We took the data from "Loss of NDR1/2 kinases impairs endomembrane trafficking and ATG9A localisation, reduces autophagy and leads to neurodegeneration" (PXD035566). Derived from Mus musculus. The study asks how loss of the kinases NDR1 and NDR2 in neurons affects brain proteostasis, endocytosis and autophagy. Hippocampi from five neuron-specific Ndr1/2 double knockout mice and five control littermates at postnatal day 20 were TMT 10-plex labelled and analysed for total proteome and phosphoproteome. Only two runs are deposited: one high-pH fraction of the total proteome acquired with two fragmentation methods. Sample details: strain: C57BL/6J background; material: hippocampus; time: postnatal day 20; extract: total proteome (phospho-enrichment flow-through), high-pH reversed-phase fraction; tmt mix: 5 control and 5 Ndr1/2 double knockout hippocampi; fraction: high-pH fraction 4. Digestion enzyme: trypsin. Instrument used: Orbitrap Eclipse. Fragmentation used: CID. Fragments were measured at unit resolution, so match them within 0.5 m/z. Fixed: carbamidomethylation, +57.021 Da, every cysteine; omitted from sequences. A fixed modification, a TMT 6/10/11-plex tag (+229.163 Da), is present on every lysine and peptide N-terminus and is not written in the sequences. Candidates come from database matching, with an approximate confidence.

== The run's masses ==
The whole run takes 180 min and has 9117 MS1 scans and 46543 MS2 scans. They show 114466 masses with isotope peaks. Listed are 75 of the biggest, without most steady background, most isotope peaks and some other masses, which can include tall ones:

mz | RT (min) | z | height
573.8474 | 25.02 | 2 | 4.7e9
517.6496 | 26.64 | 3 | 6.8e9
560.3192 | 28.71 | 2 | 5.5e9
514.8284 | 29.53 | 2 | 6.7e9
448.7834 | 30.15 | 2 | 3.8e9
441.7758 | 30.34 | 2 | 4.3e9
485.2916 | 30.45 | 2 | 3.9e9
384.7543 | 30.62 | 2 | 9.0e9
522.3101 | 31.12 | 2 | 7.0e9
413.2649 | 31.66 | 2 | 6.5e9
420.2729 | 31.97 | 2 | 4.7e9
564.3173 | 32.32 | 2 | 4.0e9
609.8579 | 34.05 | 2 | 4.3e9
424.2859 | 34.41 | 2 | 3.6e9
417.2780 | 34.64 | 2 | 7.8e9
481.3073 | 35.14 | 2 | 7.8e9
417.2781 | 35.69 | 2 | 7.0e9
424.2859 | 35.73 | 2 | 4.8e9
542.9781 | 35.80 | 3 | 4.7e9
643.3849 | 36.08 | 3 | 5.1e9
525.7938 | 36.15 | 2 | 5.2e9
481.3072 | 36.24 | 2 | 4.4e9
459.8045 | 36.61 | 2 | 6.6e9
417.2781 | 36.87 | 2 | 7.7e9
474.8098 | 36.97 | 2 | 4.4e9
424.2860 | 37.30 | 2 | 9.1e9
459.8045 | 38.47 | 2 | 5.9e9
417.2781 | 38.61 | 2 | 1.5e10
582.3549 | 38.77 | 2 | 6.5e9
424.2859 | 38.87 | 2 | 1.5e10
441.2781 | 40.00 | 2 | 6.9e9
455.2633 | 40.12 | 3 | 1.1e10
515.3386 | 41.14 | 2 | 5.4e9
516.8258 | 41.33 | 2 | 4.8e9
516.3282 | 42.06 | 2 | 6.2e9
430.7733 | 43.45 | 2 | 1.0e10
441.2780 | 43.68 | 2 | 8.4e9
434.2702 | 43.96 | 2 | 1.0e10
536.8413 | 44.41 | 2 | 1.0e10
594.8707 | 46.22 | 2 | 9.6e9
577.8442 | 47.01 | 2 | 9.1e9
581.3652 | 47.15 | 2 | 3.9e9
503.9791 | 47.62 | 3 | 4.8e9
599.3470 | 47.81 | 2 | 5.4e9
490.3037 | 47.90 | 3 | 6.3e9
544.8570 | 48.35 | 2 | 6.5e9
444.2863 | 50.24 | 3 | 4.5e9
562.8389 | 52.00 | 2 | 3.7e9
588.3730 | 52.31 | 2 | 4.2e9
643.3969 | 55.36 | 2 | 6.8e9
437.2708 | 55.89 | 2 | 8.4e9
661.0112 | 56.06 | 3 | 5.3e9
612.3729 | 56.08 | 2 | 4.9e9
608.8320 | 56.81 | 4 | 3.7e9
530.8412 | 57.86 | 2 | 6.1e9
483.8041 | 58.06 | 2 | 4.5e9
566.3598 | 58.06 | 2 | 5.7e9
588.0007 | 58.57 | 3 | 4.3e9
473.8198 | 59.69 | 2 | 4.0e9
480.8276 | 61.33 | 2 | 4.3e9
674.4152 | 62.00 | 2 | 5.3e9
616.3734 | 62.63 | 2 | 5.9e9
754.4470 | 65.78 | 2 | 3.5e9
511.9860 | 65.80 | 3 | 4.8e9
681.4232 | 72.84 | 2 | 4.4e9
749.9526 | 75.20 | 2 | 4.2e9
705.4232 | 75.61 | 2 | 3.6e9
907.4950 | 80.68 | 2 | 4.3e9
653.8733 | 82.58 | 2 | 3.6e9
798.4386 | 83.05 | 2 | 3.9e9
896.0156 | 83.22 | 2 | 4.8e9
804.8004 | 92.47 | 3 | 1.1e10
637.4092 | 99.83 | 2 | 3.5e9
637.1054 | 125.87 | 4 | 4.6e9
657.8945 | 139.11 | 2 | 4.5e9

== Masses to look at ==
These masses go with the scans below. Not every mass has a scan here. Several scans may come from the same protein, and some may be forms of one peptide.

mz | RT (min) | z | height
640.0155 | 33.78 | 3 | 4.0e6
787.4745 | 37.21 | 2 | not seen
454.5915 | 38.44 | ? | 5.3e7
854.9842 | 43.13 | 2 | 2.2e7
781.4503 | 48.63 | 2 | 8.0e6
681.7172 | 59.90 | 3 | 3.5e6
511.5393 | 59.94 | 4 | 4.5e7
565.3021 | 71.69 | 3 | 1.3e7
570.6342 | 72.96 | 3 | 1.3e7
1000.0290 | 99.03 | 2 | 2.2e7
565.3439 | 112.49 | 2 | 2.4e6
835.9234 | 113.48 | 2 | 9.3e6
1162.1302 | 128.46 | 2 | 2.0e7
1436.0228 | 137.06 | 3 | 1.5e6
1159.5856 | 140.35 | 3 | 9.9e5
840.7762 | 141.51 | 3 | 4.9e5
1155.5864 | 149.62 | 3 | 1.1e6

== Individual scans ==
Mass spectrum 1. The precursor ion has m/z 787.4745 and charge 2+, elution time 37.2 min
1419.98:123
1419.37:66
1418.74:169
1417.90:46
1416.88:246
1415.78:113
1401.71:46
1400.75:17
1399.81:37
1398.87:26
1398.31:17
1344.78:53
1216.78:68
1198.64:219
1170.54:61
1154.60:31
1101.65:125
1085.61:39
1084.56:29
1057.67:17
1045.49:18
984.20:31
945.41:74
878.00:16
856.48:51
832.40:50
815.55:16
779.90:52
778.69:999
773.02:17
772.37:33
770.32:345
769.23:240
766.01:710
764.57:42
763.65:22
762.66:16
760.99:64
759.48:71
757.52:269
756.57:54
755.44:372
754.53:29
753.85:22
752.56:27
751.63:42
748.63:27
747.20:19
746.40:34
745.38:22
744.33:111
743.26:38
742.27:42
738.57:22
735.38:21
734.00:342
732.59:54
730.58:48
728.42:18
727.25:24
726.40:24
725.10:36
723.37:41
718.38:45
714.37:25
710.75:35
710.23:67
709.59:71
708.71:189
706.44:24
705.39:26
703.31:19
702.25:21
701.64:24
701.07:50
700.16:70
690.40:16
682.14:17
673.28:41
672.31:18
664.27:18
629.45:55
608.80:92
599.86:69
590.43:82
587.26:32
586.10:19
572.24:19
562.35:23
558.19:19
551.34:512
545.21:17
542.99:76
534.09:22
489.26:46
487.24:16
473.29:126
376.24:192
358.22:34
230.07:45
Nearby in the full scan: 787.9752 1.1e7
First choice: QDRINQTIK (prob. 0.99)
From: Heat shock 70 kDa protein 4L (Hspa4l, P48722)
Fragment assignments: y1 (376.24) | y2 (489.26) | y3 (590.43) | y4 (718.38) | y5 (832.40) | y7 (1101.65) | y7^2 (551.34) | y8 (1216.78) | y8^2 (608.80) | b3 (629.45) | b5 (856.48) | b7 (1085.61) | b8 (1198.64) | y7-NH3 (1084.56) | a4 (714.37) | b2 or y6^2 (473.29) | precursor-H2O^2 (778.69)

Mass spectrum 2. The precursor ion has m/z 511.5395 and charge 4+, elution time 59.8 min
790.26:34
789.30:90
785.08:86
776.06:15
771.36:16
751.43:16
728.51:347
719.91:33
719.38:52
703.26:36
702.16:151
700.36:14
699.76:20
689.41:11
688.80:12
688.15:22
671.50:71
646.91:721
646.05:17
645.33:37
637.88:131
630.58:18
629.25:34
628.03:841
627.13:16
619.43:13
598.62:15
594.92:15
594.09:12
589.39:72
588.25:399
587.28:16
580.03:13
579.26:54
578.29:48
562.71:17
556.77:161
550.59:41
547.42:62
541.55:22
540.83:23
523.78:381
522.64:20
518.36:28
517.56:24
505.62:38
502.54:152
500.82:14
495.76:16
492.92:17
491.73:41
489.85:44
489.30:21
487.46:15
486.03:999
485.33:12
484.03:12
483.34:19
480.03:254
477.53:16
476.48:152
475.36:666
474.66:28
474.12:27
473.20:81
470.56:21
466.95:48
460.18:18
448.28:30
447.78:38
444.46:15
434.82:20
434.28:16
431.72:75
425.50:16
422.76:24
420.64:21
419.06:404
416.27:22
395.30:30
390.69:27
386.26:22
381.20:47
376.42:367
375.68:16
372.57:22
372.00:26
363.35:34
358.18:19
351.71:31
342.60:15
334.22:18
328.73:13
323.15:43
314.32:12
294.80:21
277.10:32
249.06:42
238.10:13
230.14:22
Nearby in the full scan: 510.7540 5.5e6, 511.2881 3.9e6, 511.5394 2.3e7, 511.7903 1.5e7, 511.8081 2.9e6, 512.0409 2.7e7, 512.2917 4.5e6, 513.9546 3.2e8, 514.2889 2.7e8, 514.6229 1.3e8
First choice: QDDGGSPIRHYLVK (prob. 0.99)
From: Neural cell adhesion molecule 1 (Ncam1, P13595)
Fragment assignments: y2 (475.36) | y8^2 (628.03) | y8^3 (419.06) | b2 (473.20) | b4 (645.33) | b5 (702.16) | b6 (789.30) | b10^2 (646.91) | b12^2 (785.08) | b12^3 (523.78) | b10-H2O^2 (637.88) | y1 or y4^2 (376.42) | y11-H2O^3 or b11-H2O^3 (480.03) | y11^3 or b11^3 (486.03) | b13^3 or y13-H2O^3 (556.77) | b3 or y3 (588.25) | y11^2 or b11^2 (728.51) | b2 M+1 (474.12) | y2 M+1 (476.48) | b5 M+1 (703.26) | b6 M+1 (790.26)

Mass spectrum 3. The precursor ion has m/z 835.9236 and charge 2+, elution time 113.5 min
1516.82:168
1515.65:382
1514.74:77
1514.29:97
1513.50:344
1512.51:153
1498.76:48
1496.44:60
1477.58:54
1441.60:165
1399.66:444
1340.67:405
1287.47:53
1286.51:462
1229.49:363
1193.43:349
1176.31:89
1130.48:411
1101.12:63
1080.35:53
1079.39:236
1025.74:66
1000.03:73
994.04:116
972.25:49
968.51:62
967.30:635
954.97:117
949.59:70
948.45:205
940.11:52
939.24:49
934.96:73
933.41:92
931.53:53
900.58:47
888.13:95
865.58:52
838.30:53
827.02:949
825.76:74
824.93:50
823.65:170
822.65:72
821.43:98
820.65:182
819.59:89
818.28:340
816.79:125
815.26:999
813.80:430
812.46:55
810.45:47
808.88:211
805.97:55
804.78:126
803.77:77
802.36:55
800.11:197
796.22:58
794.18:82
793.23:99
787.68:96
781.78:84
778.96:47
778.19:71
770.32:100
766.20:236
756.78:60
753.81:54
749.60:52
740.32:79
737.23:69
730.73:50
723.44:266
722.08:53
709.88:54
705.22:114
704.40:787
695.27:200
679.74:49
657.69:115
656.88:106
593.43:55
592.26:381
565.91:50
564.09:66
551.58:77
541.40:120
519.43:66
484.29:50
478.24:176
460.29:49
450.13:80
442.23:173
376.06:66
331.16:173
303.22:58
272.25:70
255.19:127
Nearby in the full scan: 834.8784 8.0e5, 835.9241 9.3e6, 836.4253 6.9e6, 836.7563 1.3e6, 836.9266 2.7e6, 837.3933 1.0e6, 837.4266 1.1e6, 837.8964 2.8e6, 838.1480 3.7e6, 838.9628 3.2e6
First choice: TFNMDEYVGLPR (prob. 0.99)
From: Glucosamine-6-phosphate deaminase 1 (Gnpda1, O88958) (or a close relative)
Fragment assignments: y2 (272.25) | y4 (442.23) | y5 (541.40) | y6 (704.40) | y8 (948.45) | y9 (1079.39) | y10 (1193.43) | y11 (1340.67) | b1 (331.16) | b2 (478.24) | b3 (592.26) | b4 (723.44) | b5 (838.30) | b6 (967.30) | b7 (1130.48) | b8 (1229.49) | b9 (1286.51) | b10 (1399.66) | y2-NH3 (255.19) | b2-H2O (460.29) | a1 (303.22) | a2 (450.13) | a4 (695.27) | a5 (810.45) | precursor-H2O^2 (827.02) | b3 M+1 (593.43) | y8 M+1 (949.59) | y9 M+1 (1080.35) | b9 M+1 (1287.47)

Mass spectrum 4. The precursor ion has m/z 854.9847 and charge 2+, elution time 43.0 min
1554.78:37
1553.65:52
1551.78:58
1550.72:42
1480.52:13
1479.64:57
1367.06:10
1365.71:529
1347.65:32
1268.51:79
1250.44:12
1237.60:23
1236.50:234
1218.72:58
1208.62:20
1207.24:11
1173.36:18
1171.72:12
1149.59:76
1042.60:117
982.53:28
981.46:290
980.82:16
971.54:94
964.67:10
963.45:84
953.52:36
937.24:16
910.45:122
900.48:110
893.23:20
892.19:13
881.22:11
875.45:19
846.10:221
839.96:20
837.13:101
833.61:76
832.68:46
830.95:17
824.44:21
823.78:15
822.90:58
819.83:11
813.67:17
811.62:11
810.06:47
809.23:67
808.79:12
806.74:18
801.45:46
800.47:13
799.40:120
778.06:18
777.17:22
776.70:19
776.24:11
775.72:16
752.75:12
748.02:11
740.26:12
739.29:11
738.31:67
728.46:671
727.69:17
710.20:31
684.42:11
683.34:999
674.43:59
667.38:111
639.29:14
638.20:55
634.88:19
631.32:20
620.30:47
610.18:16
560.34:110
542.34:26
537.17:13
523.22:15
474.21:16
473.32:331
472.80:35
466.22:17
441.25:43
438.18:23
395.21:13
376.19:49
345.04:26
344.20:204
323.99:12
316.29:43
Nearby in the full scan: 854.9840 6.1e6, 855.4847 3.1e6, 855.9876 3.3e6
First choice: NPPEAATAPASPK (prob. 0.99)
From: Neural cell adhesion molecule 1 (Ncam1, P13595)
Fragment assignments: y1 (376.19) | y2 (473.32) | y3 (560.34) | y4 (631.32) | y5 (728.46) | y6 (799.40) | y7 (900.48) | y8 (971.54) | y9 (1042.60) | y12 (1365.71) | y12^2 (683.34) | b1 (344.20) | b2 (441.25) | b4 (667.38) | b5 (738.31) | b7 (910.45) | b8 (981.46) | b10 (1149.59) | b11 (1236.50) | y3-H2O (542.34) | y12-H2O (1347.65) | y12-H2O^2 (674.43) | b8-H2O (963.45) | b11-H2O (1218.72) | a1 (316.29) | precursor-H2O^2 (846.10) | y2 M+1 (474.21) | b5 M+1 (739.29) | y6 M+1 (800.47) | b8 M+1 (982.53) | b11 M+1 (1237.60)

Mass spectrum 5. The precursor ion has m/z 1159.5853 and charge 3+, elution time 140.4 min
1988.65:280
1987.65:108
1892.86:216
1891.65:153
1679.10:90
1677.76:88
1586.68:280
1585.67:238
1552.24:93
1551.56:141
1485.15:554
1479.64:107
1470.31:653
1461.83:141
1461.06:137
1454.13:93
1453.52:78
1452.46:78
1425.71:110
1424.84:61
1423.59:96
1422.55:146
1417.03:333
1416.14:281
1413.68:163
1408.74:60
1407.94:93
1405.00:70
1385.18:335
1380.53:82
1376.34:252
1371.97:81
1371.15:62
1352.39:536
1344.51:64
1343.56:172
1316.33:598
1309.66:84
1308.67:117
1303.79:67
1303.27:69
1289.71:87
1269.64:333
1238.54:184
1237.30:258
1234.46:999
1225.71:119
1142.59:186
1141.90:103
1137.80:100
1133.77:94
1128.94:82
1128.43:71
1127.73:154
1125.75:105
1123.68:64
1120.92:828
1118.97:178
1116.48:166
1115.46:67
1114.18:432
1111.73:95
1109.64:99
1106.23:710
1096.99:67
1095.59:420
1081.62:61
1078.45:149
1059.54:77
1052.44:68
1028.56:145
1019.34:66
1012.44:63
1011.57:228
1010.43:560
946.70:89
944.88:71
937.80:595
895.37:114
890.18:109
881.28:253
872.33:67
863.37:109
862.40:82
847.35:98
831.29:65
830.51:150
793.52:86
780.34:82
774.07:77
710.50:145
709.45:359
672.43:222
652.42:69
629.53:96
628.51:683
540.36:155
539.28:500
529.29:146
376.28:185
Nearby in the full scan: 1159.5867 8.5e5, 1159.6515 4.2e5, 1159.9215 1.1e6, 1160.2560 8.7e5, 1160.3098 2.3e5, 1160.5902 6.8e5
First choice: ISVVW(ox)NDDDSSTLTIYNANIDDAGIYK (prob. 0.90)
From: Neural cell adhesion molecule 1 (Ncam1, P13595)
Fragment assignments: y1 (376.28) | y2 (539.28) | y3 (652.42) | y4 (709.45) | y5 (780.34) | y6 (895.37) | y7 (1010.43) | y8 (1123.68) | y10 (1308.67) | y11 (1422.55) | y12 (1585.67) | y12^2 (793.52) | b3 (529.29) | b4 (628.51) | b7 (1059.54) | b9 (1289.71) | b13 (1677.76) | b14^2 (890.18) | b15^2 (946.70) | b18^2 (1120.92) | b20^2 (1234.46) | b26^2 (1551.56) | y23-H2O^2 (1416.14) | b18-H2O^2 (1111.73) | b5 or b13-H2O^2 (830.51) | y2 M+1 (540.36) | b4 M+1 (629.53) | y4 M+1 (710.50) | y7 M+1 (1011.57) | y10 M+1 (1309.66) | y11 M+1 (1423.59) | y12 M+1 (1586.68)

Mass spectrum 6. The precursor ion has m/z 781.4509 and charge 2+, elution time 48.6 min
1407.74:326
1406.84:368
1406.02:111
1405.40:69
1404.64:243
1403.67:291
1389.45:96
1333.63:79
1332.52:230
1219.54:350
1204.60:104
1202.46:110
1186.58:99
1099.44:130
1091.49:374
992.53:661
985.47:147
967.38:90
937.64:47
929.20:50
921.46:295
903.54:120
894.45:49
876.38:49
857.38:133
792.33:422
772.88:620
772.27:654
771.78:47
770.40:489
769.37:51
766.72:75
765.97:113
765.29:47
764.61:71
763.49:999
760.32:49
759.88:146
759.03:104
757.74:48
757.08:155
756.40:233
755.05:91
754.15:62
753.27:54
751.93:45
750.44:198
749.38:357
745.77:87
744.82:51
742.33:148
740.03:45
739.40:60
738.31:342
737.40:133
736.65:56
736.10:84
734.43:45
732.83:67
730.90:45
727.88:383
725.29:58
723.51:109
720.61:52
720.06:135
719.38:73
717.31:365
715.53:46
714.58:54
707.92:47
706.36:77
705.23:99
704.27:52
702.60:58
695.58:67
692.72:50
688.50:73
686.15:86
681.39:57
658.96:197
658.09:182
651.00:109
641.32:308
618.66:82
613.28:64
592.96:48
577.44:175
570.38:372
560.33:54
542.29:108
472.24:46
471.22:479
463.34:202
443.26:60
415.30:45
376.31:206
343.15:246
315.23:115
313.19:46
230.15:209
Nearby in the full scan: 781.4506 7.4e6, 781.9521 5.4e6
First choice: LQVAESQNSK (prob. 0.99)
From: VPS9 domain-containing protein 1 (Vps9d1, Q8C190)
Fragment assignments: y1 (376.31) | y2 (463.34) | y4 (705.23) | y5 (792.33) | y6 (921.46) | y7 (992.53) | y8 (1091.49) | y9 (1219.54) | b1 (343.15) | b2 (471.22) | b3 (570.38) | b4 (641.32) | b5 (770.40) | b6 (857.38) | b7 (985.47) | b8 (1099.44) | b9 (1186.58) | y3-NH3 (560.33) | b5-NH3 (753.27) | b7-H2O (967.38) | a1 (315.23) | a2 (443.26) | a3 (542.29) | a4 (613.28) | precursor-H2O^2 (772.27) | b2 M+1 (472.24)

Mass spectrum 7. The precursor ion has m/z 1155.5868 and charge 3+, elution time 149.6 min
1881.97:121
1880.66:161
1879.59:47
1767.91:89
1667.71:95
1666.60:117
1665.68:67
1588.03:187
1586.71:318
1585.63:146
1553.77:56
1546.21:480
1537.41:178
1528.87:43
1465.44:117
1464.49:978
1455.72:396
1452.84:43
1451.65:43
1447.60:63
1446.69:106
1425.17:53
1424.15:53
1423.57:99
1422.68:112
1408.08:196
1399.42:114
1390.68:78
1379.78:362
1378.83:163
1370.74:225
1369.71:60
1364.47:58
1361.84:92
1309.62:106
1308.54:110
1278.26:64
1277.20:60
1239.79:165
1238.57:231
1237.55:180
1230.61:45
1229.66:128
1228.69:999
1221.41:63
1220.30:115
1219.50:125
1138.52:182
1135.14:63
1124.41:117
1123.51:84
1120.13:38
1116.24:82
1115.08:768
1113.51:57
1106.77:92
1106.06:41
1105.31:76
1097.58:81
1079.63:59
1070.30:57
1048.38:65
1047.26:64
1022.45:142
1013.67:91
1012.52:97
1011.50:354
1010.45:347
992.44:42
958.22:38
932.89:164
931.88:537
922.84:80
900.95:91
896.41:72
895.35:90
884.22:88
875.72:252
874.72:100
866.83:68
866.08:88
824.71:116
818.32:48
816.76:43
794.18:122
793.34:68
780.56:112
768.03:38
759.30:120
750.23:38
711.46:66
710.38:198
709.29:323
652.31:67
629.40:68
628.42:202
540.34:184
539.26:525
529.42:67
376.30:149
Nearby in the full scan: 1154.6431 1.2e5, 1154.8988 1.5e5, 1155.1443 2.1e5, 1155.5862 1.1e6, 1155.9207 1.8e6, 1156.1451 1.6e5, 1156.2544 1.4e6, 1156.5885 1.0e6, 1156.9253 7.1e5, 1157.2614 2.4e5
Relative to scan 5, the neutral mass is about 12.00 Da lighter. Shared peaks include scan 5's y5, y6, y7, y8, y10, y11, y12 and y12^2. Moved by the same mass, divided by the ion's charge: that scan's b13 to 1665.68, b14^2 to 884.22.
First choice: ISVVW(kyn)NDDDSSTLTIYNANIDDAGIYK (prob. 0.90)
From: Neural cell adhesion molecule 1 (Ncam1, P13595)
Fragment assignments: y1 (376.30) | y2 (539.26) | y3 (652.31) | y4 (709.29) | y5 (780.56) | y6 (895.35) | y7 (1010.45) | y8 (1123.51) | y9 (1237.55) | y10 (1308.54) | y11 (1422.68) | y12 (1585.63) | y12^2 (793.34) | y14^2 (900.95) | b3 (529.42) | b4 (628.42) | b5 (818.32) | b10 (1364.47) | b11 (1451.65) | b13 (1665.68) | b14^2 (884.22) | b16^2 (1022.45) | b23^2 (1378.83) | y7-H2O (992.44) | b23-H2O^2 (1369.71) | y2 M+1 (540.34) | b4 M+1 (629.40) | y10 M+1 (1309.62) | y11 M+1 (1423.57) | b11 M+1 (1452.84)

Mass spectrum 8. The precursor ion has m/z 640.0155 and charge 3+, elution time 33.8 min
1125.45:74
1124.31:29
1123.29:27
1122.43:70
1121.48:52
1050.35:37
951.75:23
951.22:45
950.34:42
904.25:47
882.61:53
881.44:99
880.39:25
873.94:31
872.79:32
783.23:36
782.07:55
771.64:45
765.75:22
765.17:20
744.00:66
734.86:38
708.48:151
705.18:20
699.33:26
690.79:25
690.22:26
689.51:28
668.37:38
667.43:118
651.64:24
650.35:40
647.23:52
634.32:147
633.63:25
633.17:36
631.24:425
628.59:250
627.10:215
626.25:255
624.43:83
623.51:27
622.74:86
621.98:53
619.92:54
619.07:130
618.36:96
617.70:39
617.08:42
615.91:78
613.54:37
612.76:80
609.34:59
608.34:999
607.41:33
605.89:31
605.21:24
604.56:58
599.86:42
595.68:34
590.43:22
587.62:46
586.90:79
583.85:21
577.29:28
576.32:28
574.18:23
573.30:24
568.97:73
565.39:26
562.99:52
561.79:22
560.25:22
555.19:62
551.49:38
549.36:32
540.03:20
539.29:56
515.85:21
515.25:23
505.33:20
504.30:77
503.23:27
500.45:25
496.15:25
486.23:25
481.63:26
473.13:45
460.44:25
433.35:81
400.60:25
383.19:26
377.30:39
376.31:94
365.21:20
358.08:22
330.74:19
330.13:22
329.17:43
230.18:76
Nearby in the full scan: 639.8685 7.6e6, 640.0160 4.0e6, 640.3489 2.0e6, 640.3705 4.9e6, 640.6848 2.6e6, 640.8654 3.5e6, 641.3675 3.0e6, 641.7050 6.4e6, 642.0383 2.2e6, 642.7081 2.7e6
First choice: RHLEFSHDQYK (prob. 0.95)
From: N-acetylneuraminate-9-phosphate synthase (Nans, Q99J77)
Fragment assignments: y1 (376.31) | y2 (539.29) | y3 (667.43) | b8^2 (626.25) | b3-H2O (618.36) | a3 (608.34) | precursor-H2O^3 (634.32) | y3 M+1 (668.37)

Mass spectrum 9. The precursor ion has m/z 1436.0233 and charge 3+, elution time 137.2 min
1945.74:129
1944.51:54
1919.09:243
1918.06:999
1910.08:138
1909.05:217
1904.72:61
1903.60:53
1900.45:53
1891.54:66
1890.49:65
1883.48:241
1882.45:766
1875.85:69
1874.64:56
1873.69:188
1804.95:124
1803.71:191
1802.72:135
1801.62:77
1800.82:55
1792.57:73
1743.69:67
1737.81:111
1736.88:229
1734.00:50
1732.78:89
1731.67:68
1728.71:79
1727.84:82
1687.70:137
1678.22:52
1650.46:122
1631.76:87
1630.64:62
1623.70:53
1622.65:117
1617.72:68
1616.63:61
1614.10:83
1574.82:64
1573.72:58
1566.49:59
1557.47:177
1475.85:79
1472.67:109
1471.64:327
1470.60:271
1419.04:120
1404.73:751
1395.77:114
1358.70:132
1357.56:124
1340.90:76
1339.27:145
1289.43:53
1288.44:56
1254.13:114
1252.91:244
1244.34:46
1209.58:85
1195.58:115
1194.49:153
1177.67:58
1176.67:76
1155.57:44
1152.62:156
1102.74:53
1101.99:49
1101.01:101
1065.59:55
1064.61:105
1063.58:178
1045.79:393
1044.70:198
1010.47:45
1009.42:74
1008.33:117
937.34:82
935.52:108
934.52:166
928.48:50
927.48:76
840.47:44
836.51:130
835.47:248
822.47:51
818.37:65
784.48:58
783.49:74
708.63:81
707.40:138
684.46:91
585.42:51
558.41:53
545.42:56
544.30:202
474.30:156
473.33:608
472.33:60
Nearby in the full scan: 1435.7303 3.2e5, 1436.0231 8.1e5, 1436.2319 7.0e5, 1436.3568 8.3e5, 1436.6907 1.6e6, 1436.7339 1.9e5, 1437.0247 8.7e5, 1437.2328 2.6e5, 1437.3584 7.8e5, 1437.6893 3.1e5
First choice: SIQYTDAGEYICTASNTIGQDSQSM(ox)YLEVQYAPK (prob. 0.99)
From: a variant or close relative of Neural cell adhesion molecule 1 (Ncam1, P13595)
Fragment assignments: y2 (473.33) | y3 (544.30) | y4 (707.40) | y5 (835.47) | y6 (934.52) | y7 (1063.58) | y8 (1176.67) | y11 (1573.72) | y19^2 (1209.58) | y20^2 (1252.91) | y23^2 (1419.04) | b3 (558.41) | b5 (822.47) | b6 (937.34) | b9 (1194.49) | b10 (1357.56) | b11 (1470.60) | b12 (1630.64) | b13 (1731.67) | b14 (1802.72) | b27^2 (1622.65) | y5-NH3 (818.37) | y2 M+1 (474.30) | y3 M+1 (545.42) | y5 M+1 (836.51) | y6 M+1 (935.52) | y7 M+1 (1064.61) | y8 M+1 (1177.67) | b9 M+1 (1195.58) | y11 M+1 (1574.82) | b13 M+1 (1732.78)

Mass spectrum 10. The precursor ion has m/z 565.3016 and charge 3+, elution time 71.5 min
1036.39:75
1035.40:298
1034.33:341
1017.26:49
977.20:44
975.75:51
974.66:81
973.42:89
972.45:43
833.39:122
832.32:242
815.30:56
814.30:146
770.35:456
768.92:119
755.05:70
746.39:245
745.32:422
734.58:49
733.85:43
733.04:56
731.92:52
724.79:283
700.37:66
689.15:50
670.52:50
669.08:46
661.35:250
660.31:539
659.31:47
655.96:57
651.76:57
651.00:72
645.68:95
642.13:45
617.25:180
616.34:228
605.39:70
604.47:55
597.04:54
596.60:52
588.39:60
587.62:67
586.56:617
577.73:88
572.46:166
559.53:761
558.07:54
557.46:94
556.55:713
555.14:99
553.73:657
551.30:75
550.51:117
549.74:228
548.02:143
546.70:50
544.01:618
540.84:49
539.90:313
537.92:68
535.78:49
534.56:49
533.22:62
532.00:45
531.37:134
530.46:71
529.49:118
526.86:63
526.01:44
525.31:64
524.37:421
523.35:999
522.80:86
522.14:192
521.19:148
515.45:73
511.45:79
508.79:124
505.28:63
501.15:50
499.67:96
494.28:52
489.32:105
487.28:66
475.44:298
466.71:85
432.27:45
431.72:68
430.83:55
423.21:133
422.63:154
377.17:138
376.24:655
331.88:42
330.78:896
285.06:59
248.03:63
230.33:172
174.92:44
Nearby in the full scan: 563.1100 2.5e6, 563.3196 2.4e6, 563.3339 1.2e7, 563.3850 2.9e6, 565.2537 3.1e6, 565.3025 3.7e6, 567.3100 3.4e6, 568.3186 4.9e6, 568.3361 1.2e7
First choice: SLGEESW(ox)HFK (prob. 0.90)
From: Neural cell adhesion molecule 1 (Ncam1, P13595)
Fragment assignments: y1 (376.24) | y2 (523.35) | y3 (660.31) | y3^2 (330.78) | y5^2 (475.44) | y6^2 (539.90) | b3 (487.28) | b4 (616.34) | b5 (745.32) | b6 (832.32) | b7 (1034.33) | b8^2 (586.56) | y2-H2O (505.28) | b6-H2O (814.30) | b7-H2O^2 (508.79) | precursor-H2O^3 (559.53) | y1 M+1 (377.17) | y2 M+1 (524.37) | y3 M+1 (661.35) | b5 M+1 (746.39) | b6-H2O M+1 (815.30) | b6 M+1 (833.39)

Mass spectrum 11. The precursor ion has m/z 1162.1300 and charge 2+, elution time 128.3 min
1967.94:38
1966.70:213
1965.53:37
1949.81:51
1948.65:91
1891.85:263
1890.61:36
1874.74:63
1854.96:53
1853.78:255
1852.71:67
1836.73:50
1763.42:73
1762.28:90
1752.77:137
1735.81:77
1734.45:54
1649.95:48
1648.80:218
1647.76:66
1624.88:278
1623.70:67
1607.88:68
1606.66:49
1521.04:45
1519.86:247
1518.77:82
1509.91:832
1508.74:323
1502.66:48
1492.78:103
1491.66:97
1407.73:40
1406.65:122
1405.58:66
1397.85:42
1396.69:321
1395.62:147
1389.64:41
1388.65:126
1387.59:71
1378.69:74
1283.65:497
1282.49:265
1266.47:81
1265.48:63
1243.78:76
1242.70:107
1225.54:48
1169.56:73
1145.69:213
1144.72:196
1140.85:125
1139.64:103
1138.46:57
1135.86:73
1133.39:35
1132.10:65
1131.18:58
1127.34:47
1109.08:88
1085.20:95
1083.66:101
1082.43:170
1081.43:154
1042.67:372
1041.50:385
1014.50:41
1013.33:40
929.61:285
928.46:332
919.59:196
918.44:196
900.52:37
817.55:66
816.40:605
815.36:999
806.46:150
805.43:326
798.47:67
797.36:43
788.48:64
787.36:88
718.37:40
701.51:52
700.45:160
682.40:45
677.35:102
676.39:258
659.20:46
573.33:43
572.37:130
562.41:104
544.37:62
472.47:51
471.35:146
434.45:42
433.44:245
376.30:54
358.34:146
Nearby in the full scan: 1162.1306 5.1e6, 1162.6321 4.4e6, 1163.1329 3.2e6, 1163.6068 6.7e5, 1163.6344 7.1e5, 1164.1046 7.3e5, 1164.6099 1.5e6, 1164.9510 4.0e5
First choice: QLTQDLLNSYIENEGK (prob. 0.99)
From: Heat shock 70 kDa protein 4L (Hspa4l, P48722)
Fragment assignments: y1 (376.30) | y3 (562.41) | y4 (676.39) | y5 (805.43) | y6 (918.44) | y7 (1081.43) | y9 (1282.49) | y10 (1395.62) | y11 (1508.74) | y12 (1623.70) | b2 (471.35) | b3 (572.37) | b4 (700.45) | b5 (815.36) | b6 (928.46) | b7 (1041.50) | b9 (1242.70) | b10 (1405.58) | b11 (1518.77) | b12 (1647.76) | y4-NH3 (659.20) | y9-NH3 (1265.48) | y10-NH3 (1378.69) | y11-NH3 (1491.66) | y12-NH3 (1606.66) | b4-H2O (682.40) | b5-H2O (797.36) | b5-NH3 (798.47) | b9-NH3 (1225.54) | b10-H2O (1387.59) | b10-NH3 (1388.65) | b1 or y1-H2O (358.34) | a5 or y5-H2O (787.36) | b2 M+1 (472.47) | b3 M+1 (573.33) | y4 M+1 (677.35) | b4 M+1 (701.51) | y5 M+1 (806.46) | b5 M+1 (816.40) | b9 M+1 (1243.78) | b10-NH3 M+1 (1389.64) | y11-NH3 M+1 (1492.78)

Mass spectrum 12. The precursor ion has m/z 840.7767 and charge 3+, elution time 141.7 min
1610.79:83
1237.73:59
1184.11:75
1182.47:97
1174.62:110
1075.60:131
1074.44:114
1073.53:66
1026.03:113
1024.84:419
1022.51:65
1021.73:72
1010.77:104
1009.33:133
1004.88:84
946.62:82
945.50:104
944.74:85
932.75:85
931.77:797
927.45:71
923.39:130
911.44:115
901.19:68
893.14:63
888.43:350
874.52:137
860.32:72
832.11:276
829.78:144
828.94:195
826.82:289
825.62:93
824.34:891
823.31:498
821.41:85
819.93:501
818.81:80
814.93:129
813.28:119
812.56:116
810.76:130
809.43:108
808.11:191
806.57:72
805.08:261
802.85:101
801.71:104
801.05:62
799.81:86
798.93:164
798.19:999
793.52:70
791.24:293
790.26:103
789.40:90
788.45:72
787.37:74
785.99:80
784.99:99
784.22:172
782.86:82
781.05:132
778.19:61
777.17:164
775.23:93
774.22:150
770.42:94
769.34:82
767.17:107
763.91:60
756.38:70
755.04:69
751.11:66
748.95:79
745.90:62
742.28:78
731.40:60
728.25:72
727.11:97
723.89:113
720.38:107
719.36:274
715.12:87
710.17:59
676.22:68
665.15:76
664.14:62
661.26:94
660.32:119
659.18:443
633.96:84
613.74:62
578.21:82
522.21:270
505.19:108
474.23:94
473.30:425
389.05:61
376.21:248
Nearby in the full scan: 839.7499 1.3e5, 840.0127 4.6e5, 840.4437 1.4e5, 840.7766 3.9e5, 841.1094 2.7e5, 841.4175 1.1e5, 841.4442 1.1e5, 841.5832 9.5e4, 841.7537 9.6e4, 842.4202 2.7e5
First choice: ALYAAILEYEQDHDWPK (prob. 0.99)
From: VPS9 domain-containing protein 1 (Vps9d1, Q8C190)
Fragment assignments: y1 (376.21) | y2 (473.30) | y3 (659.18) | y4 (774.22) | y5 (911.44) | y9^2 (723.89) | y12^2 (901.19) | b5 (719.36) | b7 (945.50) | b8 (1074.44) | b9 (1237.73) | b14^2 (931.77) | b15^2 (1024.84) | y4-H2O (756.38) | y6-NH3 (1009.33) | b7-H2O (927.45) | y2 M+1 (474.23) | y3 M+1 (660.32) | b5 M+1 (720.38) | y4 M+1 (775.23)

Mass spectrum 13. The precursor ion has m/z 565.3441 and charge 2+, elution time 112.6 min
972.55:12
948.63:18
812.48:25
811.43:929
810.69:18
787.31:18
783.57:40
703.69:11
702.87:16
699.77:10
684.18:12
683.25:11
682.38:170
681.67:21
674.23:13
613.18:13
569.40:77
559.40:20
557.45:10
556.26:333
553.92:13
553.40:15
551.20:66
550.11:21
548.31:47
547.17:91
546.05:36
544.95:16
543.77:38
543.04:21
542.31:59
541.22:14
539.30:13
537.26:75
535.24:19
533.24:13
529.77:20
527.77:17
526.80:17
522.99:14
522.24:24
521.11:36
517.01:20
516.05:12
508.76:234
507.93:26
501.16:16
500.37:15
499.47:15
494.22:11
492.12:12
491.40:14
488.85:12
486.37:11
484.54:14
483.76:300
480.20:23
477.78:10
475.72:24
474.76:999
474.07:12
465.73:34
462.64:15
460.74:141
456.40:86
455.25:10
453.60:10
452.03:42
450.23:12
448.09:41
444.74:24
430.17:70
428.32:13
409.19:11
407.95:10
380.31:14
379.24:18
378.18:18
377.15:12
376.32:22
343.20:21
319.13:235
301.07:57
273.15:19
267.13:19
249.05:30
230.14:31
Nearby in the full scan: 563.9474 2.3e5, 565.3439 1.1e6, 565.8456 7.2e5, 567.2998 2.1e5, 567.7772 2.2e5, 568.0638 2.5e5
First choice: LIILEHY (prob. 0.98)
From: Glucosamine-6-phosphate deaminase 1 (Gnpda1, O88958)
Fragment assignments: y2 (319.13) | y3 (448.09) | b1 (343.20) | b2 (456.40) | b3 (569.40) | b4 (682.38) | b5 (811.43) | b6^2 (474.76) | y2-H2O (301.07) | y3-H2O (430.17) | a5 (783.57) | precursor-H2O^2 (556.26) | b4 M+1 (683.25) | b5 M+1 (812.48)

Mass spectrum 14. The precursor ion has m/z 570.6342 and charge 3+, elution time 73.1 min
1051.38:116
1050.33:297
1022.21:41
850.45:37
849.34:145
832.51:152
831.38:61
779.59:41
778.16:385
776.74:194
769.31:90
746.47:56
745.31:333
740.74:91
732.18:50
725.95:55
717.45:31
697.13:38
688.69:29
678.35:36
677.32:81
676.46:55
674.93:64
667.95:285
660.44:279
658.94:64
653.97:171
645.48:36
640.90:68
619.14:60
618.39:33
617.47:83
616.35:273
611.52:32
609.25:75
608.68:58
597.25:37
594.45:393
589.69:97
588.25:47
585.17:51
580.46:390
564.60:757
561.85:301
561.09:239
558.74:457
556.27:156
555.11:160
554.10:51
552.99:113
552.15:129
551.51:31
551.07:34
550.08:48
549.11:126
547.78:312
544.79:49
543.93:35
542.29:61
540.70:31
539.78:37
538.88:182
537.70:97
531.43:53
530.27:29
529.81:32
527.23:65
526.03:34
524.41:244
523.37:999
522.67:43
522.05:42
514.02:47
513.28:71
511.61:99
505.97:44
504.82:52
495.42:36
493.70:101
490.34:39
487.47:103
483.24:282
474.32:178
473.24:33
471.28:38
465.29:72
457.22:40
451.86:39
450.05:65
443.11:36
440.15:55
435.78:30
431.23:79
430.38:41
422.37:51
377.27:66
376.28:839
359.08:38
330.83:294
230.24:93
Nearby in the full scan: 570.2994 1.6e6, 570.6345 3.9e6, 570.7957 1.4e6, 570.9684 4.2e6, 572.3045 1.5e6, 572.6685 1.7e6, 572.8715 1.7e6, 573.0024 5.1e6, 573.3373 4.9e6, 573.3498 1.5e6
Compared with scan 10, this peptide measures about 16.00 Da heavier. The peaks in common include scan 10's b4, b5, b6, y1, y2, y3 and y3^2. Moved by the same mass, divided by the ion's charge: scan 10's b8^2 to 594.45, y5^2 to 483.24, y6^2 to 547.78.
First choice: SLGEESW(diox)HFK (prob. 0.90)
From: Neural cell adhesion molecule 1 (Ncam1, P13595)
Fragment assignments: y1 (376.28) | y2 (523.37) | y3 (660.44) | y3^2 (330.83) | y5^2 (483.24) | y6^2 (547.78) | y8^2 (640.90) | b2 (430.38) | b4 (616.35) | b5 (745.31) | b6 (832.51) | b8^2 (594.45) | b9^2 (667.95) | y5-H2O^2 (474.32) | y6-H2O^2 (538.88) | precursor-H2O^3 (564.60) | y1 M+1 (377.27) | y2 M+1 (524.41) | b4 M+1 (617.47) | b5 M+1 (746.47)

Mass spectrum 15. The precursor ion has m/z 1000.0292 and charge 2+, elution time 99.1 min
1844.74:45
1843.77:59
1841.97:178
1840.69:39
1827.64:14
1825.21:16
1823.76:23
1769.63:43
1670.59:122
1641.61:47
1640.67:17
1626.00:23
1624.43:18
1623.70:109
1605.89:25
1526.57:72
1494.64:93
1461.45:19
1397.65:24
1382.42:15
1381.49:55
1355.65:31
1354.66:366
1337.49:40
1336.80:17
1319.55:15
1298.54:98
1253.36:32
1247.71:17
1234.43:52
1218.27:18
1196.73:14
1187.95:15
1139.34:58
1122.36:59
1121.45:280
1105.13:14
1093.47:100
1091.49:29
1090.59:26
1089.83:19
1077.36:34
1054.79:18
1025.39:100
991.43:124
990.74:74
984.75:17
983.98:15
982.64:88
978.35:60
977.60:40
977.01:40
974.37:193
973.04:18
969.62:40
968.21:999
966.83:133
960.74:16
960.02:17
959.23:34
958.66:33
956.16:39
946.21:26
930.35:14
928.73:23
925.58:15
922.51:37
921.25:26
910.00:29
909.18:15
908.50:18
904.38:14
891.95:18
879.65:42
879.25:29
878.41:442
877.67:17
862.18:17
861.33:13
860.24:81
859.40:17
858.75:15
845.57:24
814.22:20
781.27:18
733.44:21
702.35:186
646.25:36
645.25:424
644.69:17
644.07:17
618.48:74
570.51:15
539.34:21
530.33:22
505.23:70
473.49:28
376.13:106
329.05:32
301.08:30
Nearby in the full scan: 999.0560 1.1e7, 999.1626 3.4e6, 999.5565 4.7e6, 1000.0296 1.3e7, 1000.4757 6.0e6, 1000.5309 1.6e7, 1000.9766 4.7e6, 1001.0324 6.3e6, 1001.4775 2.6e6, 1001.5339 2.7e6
First choice: VGSGDTNNFPYLEK (prob. 0.99)
From: N-acetylneuraminate-9-phosphate synthase (Nans, Q99J77)
Fragment assignments: y1 (376.13) | y2 (505.23) | y5 (878.41) | y6 (1025.39) | y9 (1354.66) | y11 (1526.57) | y13 (1670.59) | b1 (329.05) | b4 (530.33) | b5 (645.25) | b7 (860.24) | b8 (974.37) | b9 (1121.45) | b11 (1381.49) | b12 (1494.64) | b13 (1623.70) | a1 (301.08) | a9 (1093.47) | b5 M+1 (646.25) | y5 M+1 (879.25) | b9 M+1 (1122.36) | y9 M+1 (1355.65) | b11 M+1 (1382.42)

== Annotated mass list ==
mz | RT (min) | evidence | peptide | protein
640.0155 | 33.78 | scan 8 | RHLEFSHDQYK | Nans
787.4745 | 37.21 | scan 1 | QDRINQTIK | Hspa4l
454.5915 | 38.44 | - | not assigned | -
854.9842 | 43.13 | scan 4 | NPPEAATAPASPK | Ncam1
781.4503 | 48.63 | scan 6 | LQVAESQNSK | Vps9d1
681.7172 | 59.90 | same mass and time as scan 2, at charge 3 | QDDGGSPIRHYLVK | Ncam1
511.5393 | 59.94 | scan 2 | QDDGGSPIRHYLVK | Ncam1
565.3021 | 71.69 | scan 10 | SLGEESW(ox)HFK | Ncam1
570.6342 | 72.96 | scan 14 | SLGEESW(diox)HFK | Ncam1
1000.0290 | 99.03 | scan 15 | VGSGDTNNFPYLEK | Nans
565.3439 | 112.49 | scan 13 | LIILEHY | Gnpda1
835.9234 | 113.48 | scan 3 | TFNMDEYVGLPR | Gnpda1 (or a close relative)
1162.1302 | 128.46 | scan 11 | QLTQDLLNSYIENEGK | Hspa4l
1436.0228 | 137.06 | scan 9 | SIQYTDAGEYICTASNTIGQDSQSM(ox)YLEVQYAPK | a variant or close relative of Ncam1
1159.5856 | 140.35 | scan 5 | ISVVW(ox)NDDDSSTLTIYNANIDDAGIYK | Ncam1
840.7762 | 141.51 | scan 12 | ALYAAILEYEQDHDWPK | Vps9d1
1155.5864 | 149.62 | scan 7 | ISVVW(kyn)NDDDSSTLTIYNANIDDAGIYK | Ncam1

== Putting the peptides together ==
- Scans 1 and 11: 2 peptides of Heat shock 70 kDa protein 4L (Hspa4l, P48722). These scans cover residues 565-573 and 591-606 of its 838 residues.
- Scans 2, 4, 5, 7, 9, 10 and 14: 5 peptides of Neural cell adhesion molecule 1 (Ncam1, P13595) or of its close relatives.
- Scans 3 and 13: 2 peptides of Glucosamine-6-phosphate deaminase 1 (Gnpda1, O88958). These scans cover residues 3-9 and 68-79 of its 289 residues. 1 of the peptides could also come from a close relative.
- Scans 6 and 12: 2 peptides of VPS9 domain-containing protein 1 (Vps9d1, Q8C190). These scans cover residues 134-143 and 237-253 of its 649 residues.
- Scans 8 and 15: 2 peptides of N-acetylneuraminate-9-phosphate synthase (Nans, Q99J77). These scans cover residues 86-96 and 132-145 of its 359 residues.